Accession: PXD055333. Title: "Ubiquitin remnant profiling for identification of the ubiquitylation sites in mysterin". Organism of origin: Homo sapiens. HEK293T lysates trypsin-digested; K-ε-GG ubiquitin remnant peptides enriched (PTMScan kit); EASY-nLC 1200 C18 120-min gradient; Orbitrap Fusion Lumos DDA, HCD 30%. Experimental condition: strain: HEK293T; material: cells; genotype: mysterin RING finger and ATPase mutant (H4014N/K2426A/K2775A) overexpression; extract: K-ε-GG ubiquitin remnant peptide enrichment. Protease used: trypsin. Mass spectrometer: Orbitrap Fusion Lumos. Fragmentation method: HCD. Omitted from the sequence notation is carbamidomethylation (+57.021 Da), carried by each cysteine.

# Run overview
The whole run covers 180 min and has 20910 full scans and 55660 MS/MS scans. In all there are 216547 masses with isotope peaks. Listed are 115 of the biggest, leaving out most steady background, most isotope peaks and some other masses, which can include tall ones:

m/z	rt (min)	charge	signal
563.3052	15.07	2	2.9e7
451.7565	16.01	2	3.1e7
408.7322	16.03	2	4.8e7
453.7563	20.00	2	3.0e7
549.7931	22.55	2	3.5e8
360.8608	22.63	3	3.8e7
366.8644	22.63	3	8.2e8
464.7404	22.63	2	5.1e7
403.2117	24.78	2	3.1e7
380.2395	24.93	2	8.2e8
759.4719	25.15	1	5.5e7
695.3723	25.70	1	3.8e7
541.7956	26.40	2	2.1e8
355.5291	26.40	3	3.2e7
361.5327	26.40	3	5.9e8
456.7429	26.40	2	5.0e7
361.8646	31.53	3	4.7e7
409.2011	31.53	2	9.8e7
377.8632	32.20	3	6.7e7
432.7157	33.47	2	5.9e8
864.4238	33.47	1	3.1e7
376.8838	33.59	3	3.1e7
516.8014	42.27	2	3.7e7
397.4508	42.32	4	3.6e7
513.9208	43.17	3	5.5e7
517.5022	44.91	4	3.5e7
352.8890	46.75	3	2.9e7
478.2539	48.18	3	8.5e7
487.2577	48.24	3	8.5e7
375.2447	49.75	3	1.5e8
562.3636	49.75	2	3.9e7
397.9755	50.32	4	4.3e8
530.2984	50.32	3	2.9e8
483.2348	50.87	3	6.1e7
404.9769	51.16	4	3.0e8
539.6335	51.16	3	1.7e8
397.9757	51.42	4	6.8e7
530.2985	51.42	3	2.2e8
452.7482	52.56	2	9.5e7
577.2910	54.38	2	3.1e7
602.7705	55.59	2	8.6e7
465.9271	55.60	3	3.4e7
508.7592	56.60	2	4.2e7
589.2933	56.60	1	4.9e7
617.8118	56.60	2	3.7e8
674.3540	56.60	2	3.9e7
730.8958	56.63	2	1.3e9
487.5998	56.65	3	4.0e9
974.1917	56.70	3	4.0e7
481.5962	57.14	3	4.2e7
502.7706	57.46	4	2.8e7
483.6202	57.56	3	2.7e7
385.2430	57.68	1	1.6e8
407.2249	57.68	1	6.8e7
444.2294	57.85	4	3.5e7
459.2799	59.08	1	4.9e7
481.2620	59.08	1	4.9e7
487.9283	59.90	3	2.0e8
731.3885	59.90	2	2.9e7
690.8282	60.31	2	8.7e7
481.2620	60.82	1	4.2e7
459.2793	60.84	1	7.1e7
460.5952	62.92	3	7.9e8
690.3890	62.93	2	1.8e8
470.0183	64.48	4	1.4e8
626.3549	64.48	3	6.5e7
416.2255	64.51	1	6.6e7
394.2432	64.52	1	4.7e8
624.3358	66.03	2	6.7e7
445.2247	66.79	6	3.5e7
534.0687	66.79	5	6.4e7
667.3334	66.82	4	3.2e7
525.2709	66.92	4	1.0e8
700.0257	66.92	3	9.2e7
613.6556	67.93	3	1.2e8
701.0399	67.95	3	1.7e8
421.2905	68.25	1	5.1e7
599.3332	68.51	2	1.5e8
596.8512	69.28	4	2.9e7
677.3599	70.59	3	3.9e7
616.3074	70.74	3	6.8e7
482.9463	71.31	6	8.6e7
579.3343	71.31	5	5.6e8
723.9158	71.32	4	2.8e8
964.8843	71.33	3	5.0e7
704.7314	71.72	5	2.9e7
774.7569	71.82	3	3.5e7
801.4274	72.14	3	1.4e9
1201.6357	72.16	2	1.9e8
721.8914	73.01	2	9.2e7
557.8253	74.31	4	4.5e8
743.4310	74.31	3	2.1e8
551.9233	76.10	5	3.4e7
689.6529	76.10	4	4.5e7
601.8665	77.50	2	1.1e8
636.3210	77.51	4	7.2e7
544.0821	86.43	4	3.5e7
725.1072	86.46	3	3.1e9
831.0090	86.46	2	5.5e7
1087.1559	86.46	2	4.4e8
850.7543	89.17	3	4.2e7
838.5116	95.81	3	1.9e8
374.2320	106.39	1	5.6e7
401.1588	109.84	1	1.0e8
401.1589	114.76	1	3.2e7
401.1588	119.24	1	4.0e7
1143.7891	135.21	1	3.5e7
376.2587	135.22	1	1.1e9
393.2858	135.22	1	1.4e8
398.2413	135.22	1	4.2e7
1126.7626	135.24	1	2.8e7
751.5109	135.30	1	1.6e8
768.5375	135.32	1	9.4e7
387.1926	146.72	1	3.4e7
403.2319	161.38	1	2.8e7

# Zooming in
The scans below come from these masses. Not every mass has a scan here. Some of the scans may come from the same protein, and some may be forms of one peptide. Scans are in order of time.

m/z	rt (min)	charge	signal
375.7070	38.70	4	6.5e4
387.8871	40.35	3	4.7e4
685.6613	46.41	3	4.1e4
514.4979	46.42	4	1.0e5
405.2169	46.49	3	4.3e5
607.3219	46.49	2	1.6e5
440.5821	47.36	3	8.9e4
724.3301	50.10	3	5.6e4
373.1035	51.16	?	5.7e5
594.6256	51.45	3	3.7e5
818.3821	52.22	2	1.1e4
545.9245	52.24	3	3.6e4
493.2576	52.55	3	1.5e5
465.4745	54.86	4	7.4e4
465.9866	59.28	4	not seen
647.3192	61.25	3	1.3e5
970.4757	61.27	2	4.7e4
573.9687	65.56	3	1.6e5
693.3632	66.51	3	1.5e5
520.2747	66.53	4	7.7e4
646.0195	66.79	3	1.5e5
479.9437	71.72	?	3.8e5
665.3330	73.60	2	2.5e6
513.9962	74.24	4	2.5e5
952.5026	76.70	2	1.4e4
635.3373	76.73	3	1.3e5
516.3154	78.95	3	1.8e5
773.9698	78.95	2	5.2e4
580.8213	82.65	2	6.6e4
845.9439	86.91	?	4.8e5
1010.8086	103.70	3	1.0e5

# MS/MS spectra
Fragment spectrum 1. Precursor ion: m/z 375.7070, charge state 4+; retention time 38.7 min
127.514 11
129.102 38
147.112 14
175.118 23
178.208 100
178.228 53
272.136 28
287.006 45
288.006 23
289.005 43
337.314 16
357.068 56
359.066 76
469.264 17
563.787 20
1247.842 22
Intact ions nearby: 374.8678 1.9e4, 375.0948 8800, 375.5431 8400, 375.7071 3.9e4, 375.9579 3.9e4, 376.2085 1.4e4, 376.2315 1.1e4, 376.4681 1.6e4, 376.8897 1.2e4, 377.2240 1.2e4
Proposed sequence: unidentified

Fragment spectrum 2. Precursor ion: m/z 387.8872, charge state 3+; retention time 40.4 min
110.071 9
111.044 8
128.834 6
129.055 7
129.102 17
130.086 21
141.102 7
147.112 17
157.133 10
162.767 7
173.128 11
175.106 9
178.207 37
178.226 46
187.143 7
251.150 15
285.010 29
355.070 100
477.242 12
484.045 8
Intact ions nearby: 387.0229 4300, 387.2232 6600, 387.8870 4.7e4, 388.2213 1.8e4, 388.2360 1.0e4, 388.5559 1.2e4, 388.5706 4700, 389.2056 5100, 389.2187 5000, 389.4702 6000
Proposed sequence: no confident match

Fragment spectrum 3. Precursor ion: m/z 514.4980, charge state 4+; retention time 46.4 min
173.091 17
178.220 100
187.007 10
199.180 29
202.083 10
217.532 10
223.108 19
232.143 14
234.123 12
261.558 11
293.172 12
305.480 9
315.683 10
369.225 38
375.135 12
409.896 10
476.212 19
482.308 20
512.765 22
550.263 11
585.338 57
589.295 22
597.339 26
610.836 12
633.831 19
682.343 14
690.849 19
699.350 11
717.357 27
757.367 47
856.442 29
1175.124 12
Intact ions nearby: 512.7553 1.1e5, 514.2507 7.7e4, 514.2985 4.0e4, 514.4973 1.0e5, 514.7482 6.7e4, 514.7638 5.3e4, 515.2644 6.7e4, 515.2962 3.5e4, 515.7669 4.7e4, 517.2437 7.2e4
Proposed sequence: YSNFYNK(gg)SQSHPALER, probability 90%
Peaks accounted for: y5+ (585.338); y9++ (512.765); y10++ (633.831); y11++ (690.849); a2+ (223.108); y11-NH3++ (682.343); y5++ (293.172)

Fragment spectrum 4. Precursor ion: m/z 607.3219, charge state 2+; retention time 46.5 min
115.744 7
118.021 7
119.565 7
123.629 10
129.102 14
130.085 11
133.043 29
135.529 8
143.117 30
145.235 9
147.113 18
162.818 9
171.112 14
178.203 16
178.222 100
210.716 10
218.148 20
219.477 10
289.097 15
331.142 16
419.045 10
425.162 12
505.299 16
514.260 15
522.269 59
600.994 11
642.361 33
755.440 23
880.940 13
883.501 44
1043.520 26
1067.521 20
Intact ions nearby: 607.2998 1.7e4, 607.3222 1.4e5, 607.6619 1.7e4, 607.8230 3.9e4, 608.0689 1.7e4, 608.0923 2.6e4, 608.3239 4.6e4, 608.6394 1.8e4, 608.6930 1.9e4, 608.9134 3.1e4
Proposed sequence: GLCGAIHSSIAK, probability 99%
Peaks accounted for: y10++ (522.269); y9+ (883.501); y6+ (642.361); a2+ (143.117); imm(C(cam)) (133.043); y10+ (1043.520); y7+ (755.440); y2+ (218.148); b11+ (1067.521); y1+ (147.113); y5+ (505.299); b3+ (331.142); internal CGA (289.097); y1-H2O+ (129.102); b2+ (171.112); y1-NH3+ (130.085)

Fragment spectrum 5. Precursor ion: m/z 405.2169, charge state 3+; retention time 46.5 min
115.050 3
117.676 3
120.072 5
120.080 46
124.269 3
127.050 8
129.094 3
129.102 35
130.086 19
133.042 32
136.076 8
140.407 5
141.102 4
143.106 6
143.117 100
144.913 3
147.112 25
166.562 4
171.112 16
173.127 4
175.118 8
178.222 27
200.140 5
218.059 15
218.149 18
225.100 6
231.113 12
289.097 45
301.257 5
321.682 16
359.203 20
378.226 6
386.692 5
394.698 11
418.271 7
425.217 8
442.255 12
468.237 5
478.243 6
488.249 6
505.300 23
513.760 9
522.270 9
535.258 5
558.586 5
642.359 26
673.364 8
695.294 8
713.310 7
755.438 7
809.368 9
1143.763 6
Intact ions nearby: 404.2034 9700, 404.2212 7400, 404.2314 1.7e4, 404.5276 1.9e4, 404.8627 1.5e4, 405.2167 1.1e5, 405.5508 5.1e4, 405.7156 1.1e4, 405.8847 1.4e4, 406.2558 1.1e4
Same neutral mass as scan 4, at another charge and at about the same time. Shared peaks include that scan's b2+, y1+, y2+, y5+, y6+, y7+ and y10++.
Proposed sequence: GLCGAIHSSIAK, probability 99%
Peaks accounted for: a2+ (143.117); internal CGA (289.097); y1-H2O+ (129.102); imm(C(cam)) (133.042); y6+ (642.359); y1+ (147.112); y5+ (505.300); y1-NH3+ (130.086); y2+ (218.149); b2+ (171.112); y6++ (321.682); internal CG (218.059); y9++ (442.255); y10-NH3++ (513.760); y10++ (522.270); internal IHSS (425.217); y4+ (418.271); y7+ (755.438); internal HS (225.100); y7++ (378.226); y2-H2O+ (200.140)

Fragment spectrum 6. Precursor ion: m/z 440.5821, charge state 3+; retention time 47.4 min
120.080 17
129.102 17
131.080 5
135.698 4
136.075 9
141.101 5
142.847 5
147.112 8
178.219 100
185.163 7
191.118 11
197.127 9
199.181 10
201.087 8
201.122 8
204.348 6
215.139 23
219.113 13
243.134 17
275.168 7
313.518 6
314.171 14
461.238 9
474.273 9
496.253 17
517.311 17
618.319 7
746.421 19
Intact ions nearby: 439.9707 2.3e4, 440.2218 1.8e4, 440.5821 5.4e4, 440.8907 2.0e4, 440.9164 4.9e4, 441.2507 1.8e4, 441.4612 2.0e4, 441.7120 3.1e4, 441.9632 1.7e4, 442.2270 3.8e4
Proposed sequence: LEAFLTQK(gg)QK, probability 98%
Peaks accounted for: a2+ (215.139); y5+ (746.421); y3+ (517.311); b2+ (243.134); y1-H2O+ (129.102); imm(F) (120.080); b3+ (314.171); b4+ (461.238); y1+ (147.112); y2+ (275.168)

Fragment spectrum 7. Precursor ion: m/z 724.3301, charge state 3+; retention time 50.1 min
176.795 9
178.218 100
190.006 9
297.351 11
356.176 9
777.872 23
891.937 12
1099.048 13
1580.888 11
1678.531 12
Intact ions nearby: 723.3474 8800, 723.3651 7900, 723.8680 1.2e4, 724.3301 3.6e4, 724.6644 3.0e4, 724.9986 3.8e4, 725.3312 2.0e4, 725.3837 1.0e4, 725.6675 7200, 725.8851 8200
Proposed sequence: EMQDLSEFCSDK(gg)PKSGAK, probability 30% / EMQDLSEFCSDKPK(gg)SGAK, probability 25% / EMQDLSEFCSDKPKSGAK(gg), probability 10%
Peaks accounted for, assuming the first: y13++ (777.872); y15++ (891.937)

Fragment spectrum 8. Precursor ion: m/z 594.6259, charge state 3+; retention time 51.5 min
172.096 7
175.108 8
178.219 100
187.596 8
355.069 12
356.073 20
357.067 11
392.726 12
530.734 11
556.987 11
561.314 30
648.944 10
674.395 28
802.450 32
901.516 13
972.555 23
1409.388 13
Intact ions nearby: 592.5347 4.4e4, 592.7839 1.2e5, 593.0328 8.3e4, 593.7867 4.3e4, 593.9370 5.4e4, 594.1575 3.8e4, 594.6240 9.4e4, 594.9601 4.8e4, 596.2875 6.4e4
Proposed sequence: TTCSCSLAVQLSK(gg)GR, probability 90%
Peaks accounted for: y6+ (802.450); y4+ (561.314); y5+ (674.395); y8+ (972.555); y7+ (901.516); y6-H2O++ (392.726); a2+ (175.108)

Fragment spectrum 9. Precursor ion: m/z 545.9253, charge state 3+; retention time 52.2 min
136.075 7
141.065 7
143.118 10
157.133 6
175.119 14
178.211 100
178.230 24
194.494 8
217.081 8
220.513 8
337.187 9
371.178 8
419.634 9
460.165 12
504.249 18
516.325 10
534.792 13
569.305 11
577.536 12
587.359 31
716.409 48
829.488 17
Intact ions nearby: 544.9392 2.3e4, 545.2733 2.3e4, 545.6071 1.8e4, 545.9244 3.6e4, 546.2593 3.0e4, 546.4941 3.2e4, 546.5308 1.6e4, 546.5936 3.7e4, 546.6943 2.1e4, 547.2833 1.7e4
Proposed sequence: NCGQMSEIEAK(gg)VR, probability 99%
Peaks accounted for: y5+ (716.409); y4+ (587.359); y6+ (829.488); y1+ (175.119); b4+ (460.165); y3+ (516.325)

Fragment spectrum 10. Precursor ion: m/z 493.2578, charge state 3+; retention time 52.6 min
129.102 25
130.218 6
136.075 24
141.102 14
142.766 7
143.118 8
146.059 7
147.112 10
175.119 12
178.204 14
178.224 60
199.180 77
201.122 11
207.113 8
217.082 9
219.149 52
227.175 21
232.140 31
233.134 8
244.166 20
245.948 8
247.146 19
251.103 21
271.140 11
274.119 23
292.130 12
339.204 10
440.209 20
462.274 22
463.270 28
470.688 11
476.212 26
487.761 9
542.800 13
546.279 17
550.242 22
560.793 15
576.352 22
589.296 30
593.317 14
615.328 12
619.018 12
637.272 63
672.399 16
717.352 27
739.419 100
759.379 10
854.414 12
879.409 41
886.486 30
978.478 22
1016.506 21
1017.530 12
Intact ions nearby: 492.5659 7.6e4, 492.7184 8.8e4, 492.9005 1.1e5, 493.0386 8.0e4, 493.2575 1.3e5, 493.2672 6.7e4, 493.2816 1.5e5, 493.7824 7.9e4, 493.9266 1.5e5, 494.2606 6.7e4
Proposed sequence: LLSWVK(gg)SSGCAR, probability 99%
Peaks accounted for: a2+ (199.180); y6+ (637.272); y7+ (879.409); y5+ (550.242); y8+ (978.478); b2+ (227.175); y7++ (440.209); y1+ (175.119); internal SWVK(gg) (615.328)

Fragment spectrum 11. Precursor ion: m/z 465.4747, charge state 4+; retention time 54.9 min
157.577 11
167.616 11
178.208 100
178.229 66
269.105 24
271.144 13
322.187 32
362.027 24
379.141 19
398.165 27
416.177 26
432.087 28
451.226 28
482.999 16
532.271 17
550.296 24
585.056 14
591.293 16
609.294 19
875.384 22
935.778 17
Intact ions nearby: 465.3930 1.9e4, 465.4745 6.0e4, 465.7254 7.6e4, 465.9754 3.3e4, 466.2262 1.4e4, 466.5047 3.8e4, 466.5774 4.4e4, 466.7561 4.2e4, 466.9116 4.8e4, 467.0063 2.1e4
Proposed sequence: HMFVK(gg)QVDMDHVMK, probability 60%
Peaks accounted for: b3-H2O+ (398.165); b3+ (416.177); b2+ (269.105); y7+ (875.384)

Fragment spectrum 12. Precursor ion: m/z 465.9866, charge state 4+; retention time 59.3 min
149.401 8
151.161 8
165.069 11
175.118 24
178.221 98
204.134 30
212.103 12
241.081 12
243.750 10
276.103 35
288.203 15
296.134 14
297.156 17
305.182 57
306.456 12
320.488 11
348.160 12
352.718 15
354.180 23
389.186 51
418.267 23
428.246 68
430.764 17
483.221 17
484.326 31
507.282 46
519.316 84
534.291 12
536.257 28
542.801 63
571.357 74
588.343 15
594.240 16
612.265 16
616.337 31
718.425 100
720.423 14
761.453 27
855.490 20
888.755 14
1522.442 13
Proposed sequence: EK(gg)EEFASAHFSPVLR, probability 99%
Peaks accounted for: y6+ (718.425); y5+ (571.357); y7++ (428.246); y10++ (542.801); y9++ (507.282); y11++ (616.337); y4+ (484.326); y1+ (175.118); b2-H2O+ (354.180); y7+ (855.490); b3-H2O+ (483.221); b4-H2O+ (612.265); y2+ (288.203); internal SAH (296.134); y10-NH3++ (534.291)

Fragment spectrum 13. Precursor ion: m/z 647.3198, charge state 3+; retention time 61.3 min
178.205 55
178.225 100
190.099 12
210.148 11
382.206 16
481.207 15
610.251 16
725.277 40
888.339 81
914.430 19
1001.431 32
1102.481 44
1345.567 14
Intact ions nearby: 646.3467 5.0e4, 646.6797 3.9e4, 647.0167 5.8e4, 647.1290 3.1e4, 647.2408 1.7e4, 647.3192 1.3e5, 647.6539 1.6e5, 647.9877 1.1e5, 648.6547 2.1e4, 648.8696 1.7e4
Proposed sequence: IPGGGITK(gg)TLYDESCSK, probability 90%
Peaks accounted for: y7+ (888.339); y9+ (1102.481); y6+ (725.277); y8+ (1001.431); y5+ (610.251); b5+ (382.206); y4+ (481.207)

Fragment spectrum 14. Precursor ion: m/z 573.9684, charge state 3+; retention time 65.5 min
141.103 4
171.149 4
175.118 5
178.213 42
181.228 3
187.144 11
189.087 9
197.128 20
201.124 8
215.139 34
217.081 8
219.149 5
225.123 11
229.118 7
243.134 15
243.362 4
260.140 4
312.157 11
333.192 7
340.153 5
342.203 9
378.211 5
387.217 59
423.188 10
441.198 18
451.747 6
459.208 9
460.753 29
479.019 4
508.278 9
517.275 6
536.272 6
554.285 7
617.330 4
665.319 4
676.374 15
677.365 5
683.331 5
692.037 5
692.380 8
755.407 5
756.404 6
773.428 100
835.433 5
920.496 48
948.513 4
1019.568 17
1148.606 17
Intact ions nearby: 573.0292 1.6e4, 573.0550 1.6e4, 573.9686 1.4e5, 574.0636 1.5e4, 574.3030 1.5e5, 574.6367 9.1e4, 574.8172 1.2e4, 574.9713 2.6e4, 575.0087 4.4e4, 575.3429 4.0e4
Proposed sequence: ELDTIEVFPTK(gg)SAR, probability 99%
Peaks accounted for: y6+ (773.428); y6++ (387.217); y7+ (920.496); a2+ (215.139); y7++ (460.753); b4-H2O+ (441.198); y9+ (1148.606); y8+ (1019.568); b2+ (243.134); y5+ (676.374); b2-H2O+ (225.123); internal DT-CO (189.087); internal IEV (342.203); b4+ (459.208); internal DT (217.081); internal LD-CO (201.124); internal LD (229.118); b5-H2O+ (554.285); y3+ (333.192); y6-NH3+ (756.404); y7-H2O++ (451.747); y1+ (175.118); b3-H2O+ (340.153); y6-H2O++ (378.211); b6-H2O+ (683.331)

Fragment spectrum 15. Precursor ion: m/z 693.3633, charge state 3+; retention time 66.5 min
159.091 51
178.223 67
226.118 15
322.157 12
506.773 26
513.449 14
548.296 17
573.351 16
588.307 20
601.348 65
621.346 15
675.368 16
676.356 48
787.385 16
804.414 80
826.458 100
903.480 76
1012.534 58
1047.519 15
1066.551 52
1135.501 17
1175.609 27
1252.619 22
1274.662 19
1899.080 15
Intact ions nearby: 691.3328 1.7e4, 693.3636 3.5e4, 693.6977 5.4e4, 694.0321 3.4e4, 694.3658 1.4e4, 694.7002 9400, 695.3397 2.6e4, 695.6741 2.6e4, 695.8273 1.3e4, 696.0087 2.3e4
Proposed sequence: RPTFVPQWYVQQMK(gg)R, probability 99%
Peaks accounted for: b7+ (826.458); y5+ (804.414); y6+ (903.480); b5+ (601.348); b8+ (1012.534); y7+ (1066.551); imm(W) (159.091); y4+ (676.356); b9+ (1175.609); b8++ (506.773); y8+ (1252.619); b9++ (588.307); b10+ (1274.662); y3+ (548.296); a5+ (573.351); y5-NH3+ (787.385); internal PQ (226.118)

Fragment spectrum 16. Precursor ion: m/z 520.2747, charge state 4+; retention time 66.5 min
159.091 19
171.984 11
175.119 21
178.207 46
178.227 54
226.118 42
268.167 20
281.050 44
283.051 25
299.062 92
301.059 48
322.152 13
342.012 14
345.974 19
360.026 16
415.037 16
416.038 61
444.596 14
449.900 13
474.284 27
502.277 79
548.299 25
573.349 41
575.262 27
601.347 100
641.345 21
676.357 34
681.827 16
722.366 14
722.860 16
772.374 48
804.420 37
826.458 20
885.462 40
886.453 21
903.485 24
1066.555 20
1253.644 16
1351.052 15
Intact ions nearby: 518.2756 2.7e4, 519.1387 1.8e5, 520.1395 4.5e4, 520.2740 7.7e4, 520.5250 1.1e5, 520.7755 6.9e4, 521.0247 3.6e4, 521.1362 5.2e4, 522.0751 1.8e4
The same neutral mass as scan 15, at another charge and at about the same time. Shared peaks include scan 15's b5+, b7+, y3+, y4+, y5+, y6+ and y7+.
Proposed sequence: RPTFVPQWYVQQMK(gg)R, probability 99%
Peaks accounted for: b5+ (601.347); b4+ (502.277); a5+ (573.349); y5+ (804.420); y4+ (676.357); internal PQWY (575.262); a4+ (474.284); y3+ (548.299); y6+ (903.485); y6-NH3+ (886.453); y1+ (175.119); y7+ (1066.555); b7+ (826.458); imm(W) (159.091)

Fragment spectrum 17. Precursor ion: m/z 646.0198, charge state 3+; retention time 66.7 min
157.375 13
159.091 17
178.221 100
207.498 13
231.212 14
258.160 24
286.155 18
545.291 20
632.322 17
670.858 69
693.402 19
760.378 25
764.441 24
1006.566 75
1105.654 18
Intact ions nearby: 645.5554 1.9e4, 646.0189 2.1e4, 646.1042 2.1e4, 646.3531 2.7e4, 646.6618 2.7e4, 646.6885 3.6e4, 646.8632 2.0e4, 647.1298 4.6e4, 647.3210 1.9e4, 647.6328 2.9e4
Proposed sequence: LGGPSALPK(gg)GLAQSPLCR, probability 90%
Peaks accounted for: y11++ (670.858); y6+ (760.378); y4+ (545.291); b8+ (693.402); b11+ (1105.654); y5+ (632.322)

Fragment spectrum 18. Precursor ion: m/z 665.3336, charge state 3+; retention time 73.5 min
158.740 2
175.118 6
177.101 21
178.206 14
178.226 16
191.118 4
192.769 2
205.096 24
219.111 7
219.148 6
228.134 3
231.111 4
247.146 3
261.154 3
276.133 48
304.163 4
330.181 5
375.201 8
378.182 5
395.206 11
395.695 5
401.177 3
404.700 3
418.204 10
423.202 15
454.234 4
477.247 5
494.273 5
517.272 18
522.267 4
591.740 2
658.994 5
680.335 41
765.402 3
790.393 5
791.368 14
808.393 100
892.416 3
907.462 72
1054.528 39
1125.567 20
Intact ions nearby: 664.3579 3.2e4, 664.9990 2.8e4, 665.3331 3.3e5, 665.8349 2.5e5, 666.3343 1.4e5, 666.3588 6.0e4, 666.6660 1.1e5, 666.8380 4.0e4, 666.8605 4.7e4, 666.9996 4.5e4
Proposed sequence: none found

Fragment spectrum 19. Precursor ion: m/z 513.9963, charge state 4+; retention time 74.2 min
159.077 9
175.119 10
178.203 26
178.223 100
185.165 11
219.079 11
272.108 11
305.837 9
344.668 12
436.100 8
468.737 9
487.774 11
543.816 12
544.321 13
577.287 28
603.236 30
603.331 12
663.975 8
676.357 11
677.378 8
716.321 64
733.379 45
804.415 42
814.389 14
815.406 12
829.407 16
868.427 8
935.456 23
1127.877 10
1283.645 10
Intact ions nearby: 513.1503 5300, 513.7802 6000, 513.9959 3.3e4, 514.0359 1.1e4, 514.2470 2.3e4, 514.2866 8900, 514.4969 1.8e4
Proposed sequence: DSRDELLASMMAGVK(gg)CR, probability 99%
Peaks accounted for: b6+ (716.321); y5+ (733.379); y6+ (804.415); b5+ (603.236); y3+ (577.287); y7+ (935.456); b7+ (829.407); internal SM (219.079); y4+ (676.357); y1+ (175.119); internal AS (159.077)

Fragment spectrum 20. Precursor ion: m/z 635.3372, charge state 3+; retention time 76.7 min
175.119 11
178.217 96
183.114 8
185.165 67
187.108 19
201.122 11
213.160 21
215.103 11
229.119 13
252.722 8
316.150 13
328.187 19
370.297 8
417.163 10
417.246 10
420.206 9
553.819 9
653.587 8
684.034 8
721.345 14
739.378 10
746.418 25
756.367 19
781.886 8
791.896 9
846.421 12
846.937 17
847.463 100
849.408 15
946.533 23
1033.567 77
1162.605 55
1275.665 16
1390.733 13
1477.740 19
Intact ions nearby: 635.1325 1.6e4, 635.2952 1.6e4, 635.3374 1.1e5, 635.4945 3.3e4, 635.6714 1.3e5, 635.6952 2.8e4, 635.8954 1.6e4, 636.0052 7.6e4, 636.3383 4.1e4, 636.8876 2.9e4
Proposed sequence: VLDVSDLESVTSK(gg)EIR, probability 99%
Peaks accounted for: y6+ (847.463); y8+ (1033.567); a2+ (185.165); y9+ (1162.605); y5+ (746.418); y7+ (946.533); b2+ (213.160); y12+ (1477.740); b3+ (328.187); internal VS (187.108); internal SDL (316.150); internal LD (229.119); y14++ (846.421); y1+ (175.119); internal DV (215.103); internal VT (201.122); y12++ (739.378); internal DVSD (417.163); y3+ (417.246); internal VT-H2O (183.114)

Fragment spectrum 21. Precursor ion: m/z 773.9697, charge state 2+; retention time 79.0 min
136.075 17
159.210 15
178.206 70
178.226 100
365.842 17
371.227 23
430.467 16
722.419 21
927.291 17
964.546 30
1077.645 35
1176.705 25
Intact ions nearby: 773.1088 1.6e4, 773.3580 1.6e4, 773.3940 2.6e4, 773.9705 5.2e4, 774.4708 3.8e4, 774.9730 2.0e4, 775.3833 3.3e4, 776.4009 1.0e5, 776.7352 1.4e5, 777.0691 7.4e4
Proposed sequence: VSIAVIK(gg)GLTYLR, probability 90%
Peaks accounted for: y8+ (1077.645); y7+ (964.546); y9+ (1176.705); b4+ (371.227); y6+ (722.419); imm(Y) (136.075)

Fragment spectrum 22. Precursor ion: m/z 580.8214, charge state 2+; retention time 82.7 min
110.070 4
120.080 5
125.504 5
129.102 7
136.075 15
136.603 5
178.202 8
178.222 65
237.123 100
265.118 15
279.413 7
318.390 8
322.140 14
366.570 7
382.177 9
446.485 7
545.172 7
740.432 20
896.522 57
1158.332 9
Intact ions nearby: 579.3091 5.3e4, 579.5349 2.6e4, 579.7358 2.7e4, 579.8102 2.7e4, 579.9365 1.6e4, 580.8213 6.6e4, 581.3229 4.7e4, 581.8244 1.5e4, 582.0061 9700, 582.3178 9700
Proposed sequence: TYGVSFFLVK, probability 90%
Peaks accounted for: a2+ (237.123); y8+ (896.522); y6+ (740.432); b2+ (265.118); imm(Y) (136.075); b3+ (322.140); internal SFF (382.177); y1-H2O+ (129.102); imm(F) (120.080)

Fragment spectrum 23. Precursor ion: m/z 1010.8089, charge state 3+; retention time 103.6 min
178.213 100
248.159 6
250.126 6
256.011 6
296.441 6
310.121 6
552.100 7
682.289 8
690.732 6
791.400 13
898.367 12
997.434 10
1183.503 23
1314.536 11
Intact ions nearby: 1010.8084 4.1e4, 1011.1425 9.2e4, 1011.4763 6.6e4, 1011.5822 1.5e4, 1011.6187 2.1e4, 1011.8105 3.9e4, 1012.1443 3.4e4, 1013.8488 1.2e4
Proposed sequence: SGAK(gg)YGLPDSLAILSEMGEVTDGMMDTK, probability 90%
Peaks accounted for: y11+ (1183.503); b7+ (791.400); y8+ (898.367); y12+ (1314.536); y9+ (997.434); y6+ (682.289); y2+ (248.159)

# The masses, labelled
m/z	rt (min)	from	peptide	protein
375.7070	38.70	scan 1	unlabelled	-
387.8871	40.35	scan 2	unlabelled	-
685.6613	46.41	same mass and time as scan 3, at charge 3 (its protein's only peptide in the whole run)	YSNFYNK(gg)SQSHPALER	CUL7 (rests on one peptide)
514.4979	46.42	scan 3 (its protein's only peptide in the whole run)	YSNFYNK(gg)SQSHPALER	CUL7 (rests on one peptide)
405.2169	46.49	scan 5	GLCGAIHSSIAK	ATP5F1C
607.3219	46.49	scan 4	GLCGAIHSSIAK	ATP5F1C
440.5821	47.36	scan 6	LEAFLTQK(gg)QK	MAP2K1
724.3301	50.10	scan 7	EMQDLSEFCSDK(gg)PKSGAK (only a guess)	CCDC47, if the peptide is right
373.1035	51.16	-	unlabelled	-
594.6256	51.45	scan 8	TTCSCSLAVQLSK(gg)GR	GET3
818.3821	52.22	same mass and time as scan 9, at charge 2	NCGQMSEIEAK(gg)VR	TLN1
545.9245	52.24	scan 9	NCGQMSEIEAK(gg)VR	TLN1
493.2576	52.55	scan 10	LLSWVK(gg)SSGCAR	PSMG2
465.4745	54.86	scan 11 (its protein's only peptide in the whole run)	HMFVK(gg)QVDMDHVMK (uncertain)	ABHD3, if the peptide is right (rests on one peptide)
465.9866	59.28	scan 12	EK(gg)EEFASAHFSPVLR	TELO2
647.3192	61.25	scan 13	IPGGGITK(gg)TLYDESCSK	PSMG2
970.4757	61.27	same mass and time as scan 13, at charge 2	IPGGGITK(gg)TLYDESCSK	PSMG2
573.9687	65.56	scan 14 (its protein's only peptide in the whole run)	ELDTIEVFPTK(gg)SAR	ABHD17A (rests on one peptide)
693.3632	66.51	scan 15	RPTFVPQWYVQQMK(gg)R	ZC3HAV1
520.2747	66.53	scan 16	RPTFVPQWYVQQMK(gg)R	ZC3HAV1
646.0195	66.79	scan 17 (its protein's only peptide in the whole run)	LGGPSALPK(gg)GLAQSPLCR	LRRC58 (rests on one peptide)
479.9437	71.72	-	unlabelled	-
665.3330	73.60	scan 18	unlabelled	-
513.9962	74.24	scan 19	DSRDELLASMMAGVK(gg)CR	TELO2
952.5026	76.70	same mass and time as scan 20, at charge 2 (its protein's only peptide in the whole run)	VLDVSDLESVTSK(gg)EIR	SSH3 (rests on one peptide)
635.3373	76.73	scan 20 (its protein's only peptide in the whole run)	VLDVSDLESVTSK(gg)EIR	SSH3 (rests on one peptide)
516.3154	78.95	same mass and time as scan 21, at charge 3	VSIAVIK(gg)GLTYLR	MAP2K1
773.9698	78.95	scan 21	VSIAVIK(gg)GLTYLR	MAP2K1
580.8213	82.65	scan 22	TYGVSFFLVK	TLN1 (or a close relative)
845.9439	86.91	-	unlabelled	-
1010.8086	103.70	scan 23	SGAK(gg)YGLPDSLAILSEMGEVTDGMMDTK	CCDC47

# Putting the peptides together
- Scans 6 and 21: 2 peptides of Dual specificity mitogen-activated protein kinase kinase 1 (MAP2K1, Q02750). These scans cover residues 50-59 and 169-181 of its 393 residues.
- Scans 9 and 22: 2 peptides of Talin-1 (TLN1, Q9Y490). These scans cover residues 285-297 and 307-316 of its 2541 residues. 1 of the peptides could also come from a close relative.
- Scans 10 and 13: 2 peptides of Proteasome assembly chaperone 2 (PSMG2, Q969U7). These scans cover residues 106-117 and 181-197 of its 264 residues.
- Scans 12 and 19: 2 peptides of Telomere length regulation protein TEL2 homolog (TELO2, Q9Y4R8). These scans cover residues 50-64 and 378-394 of its 837 residues.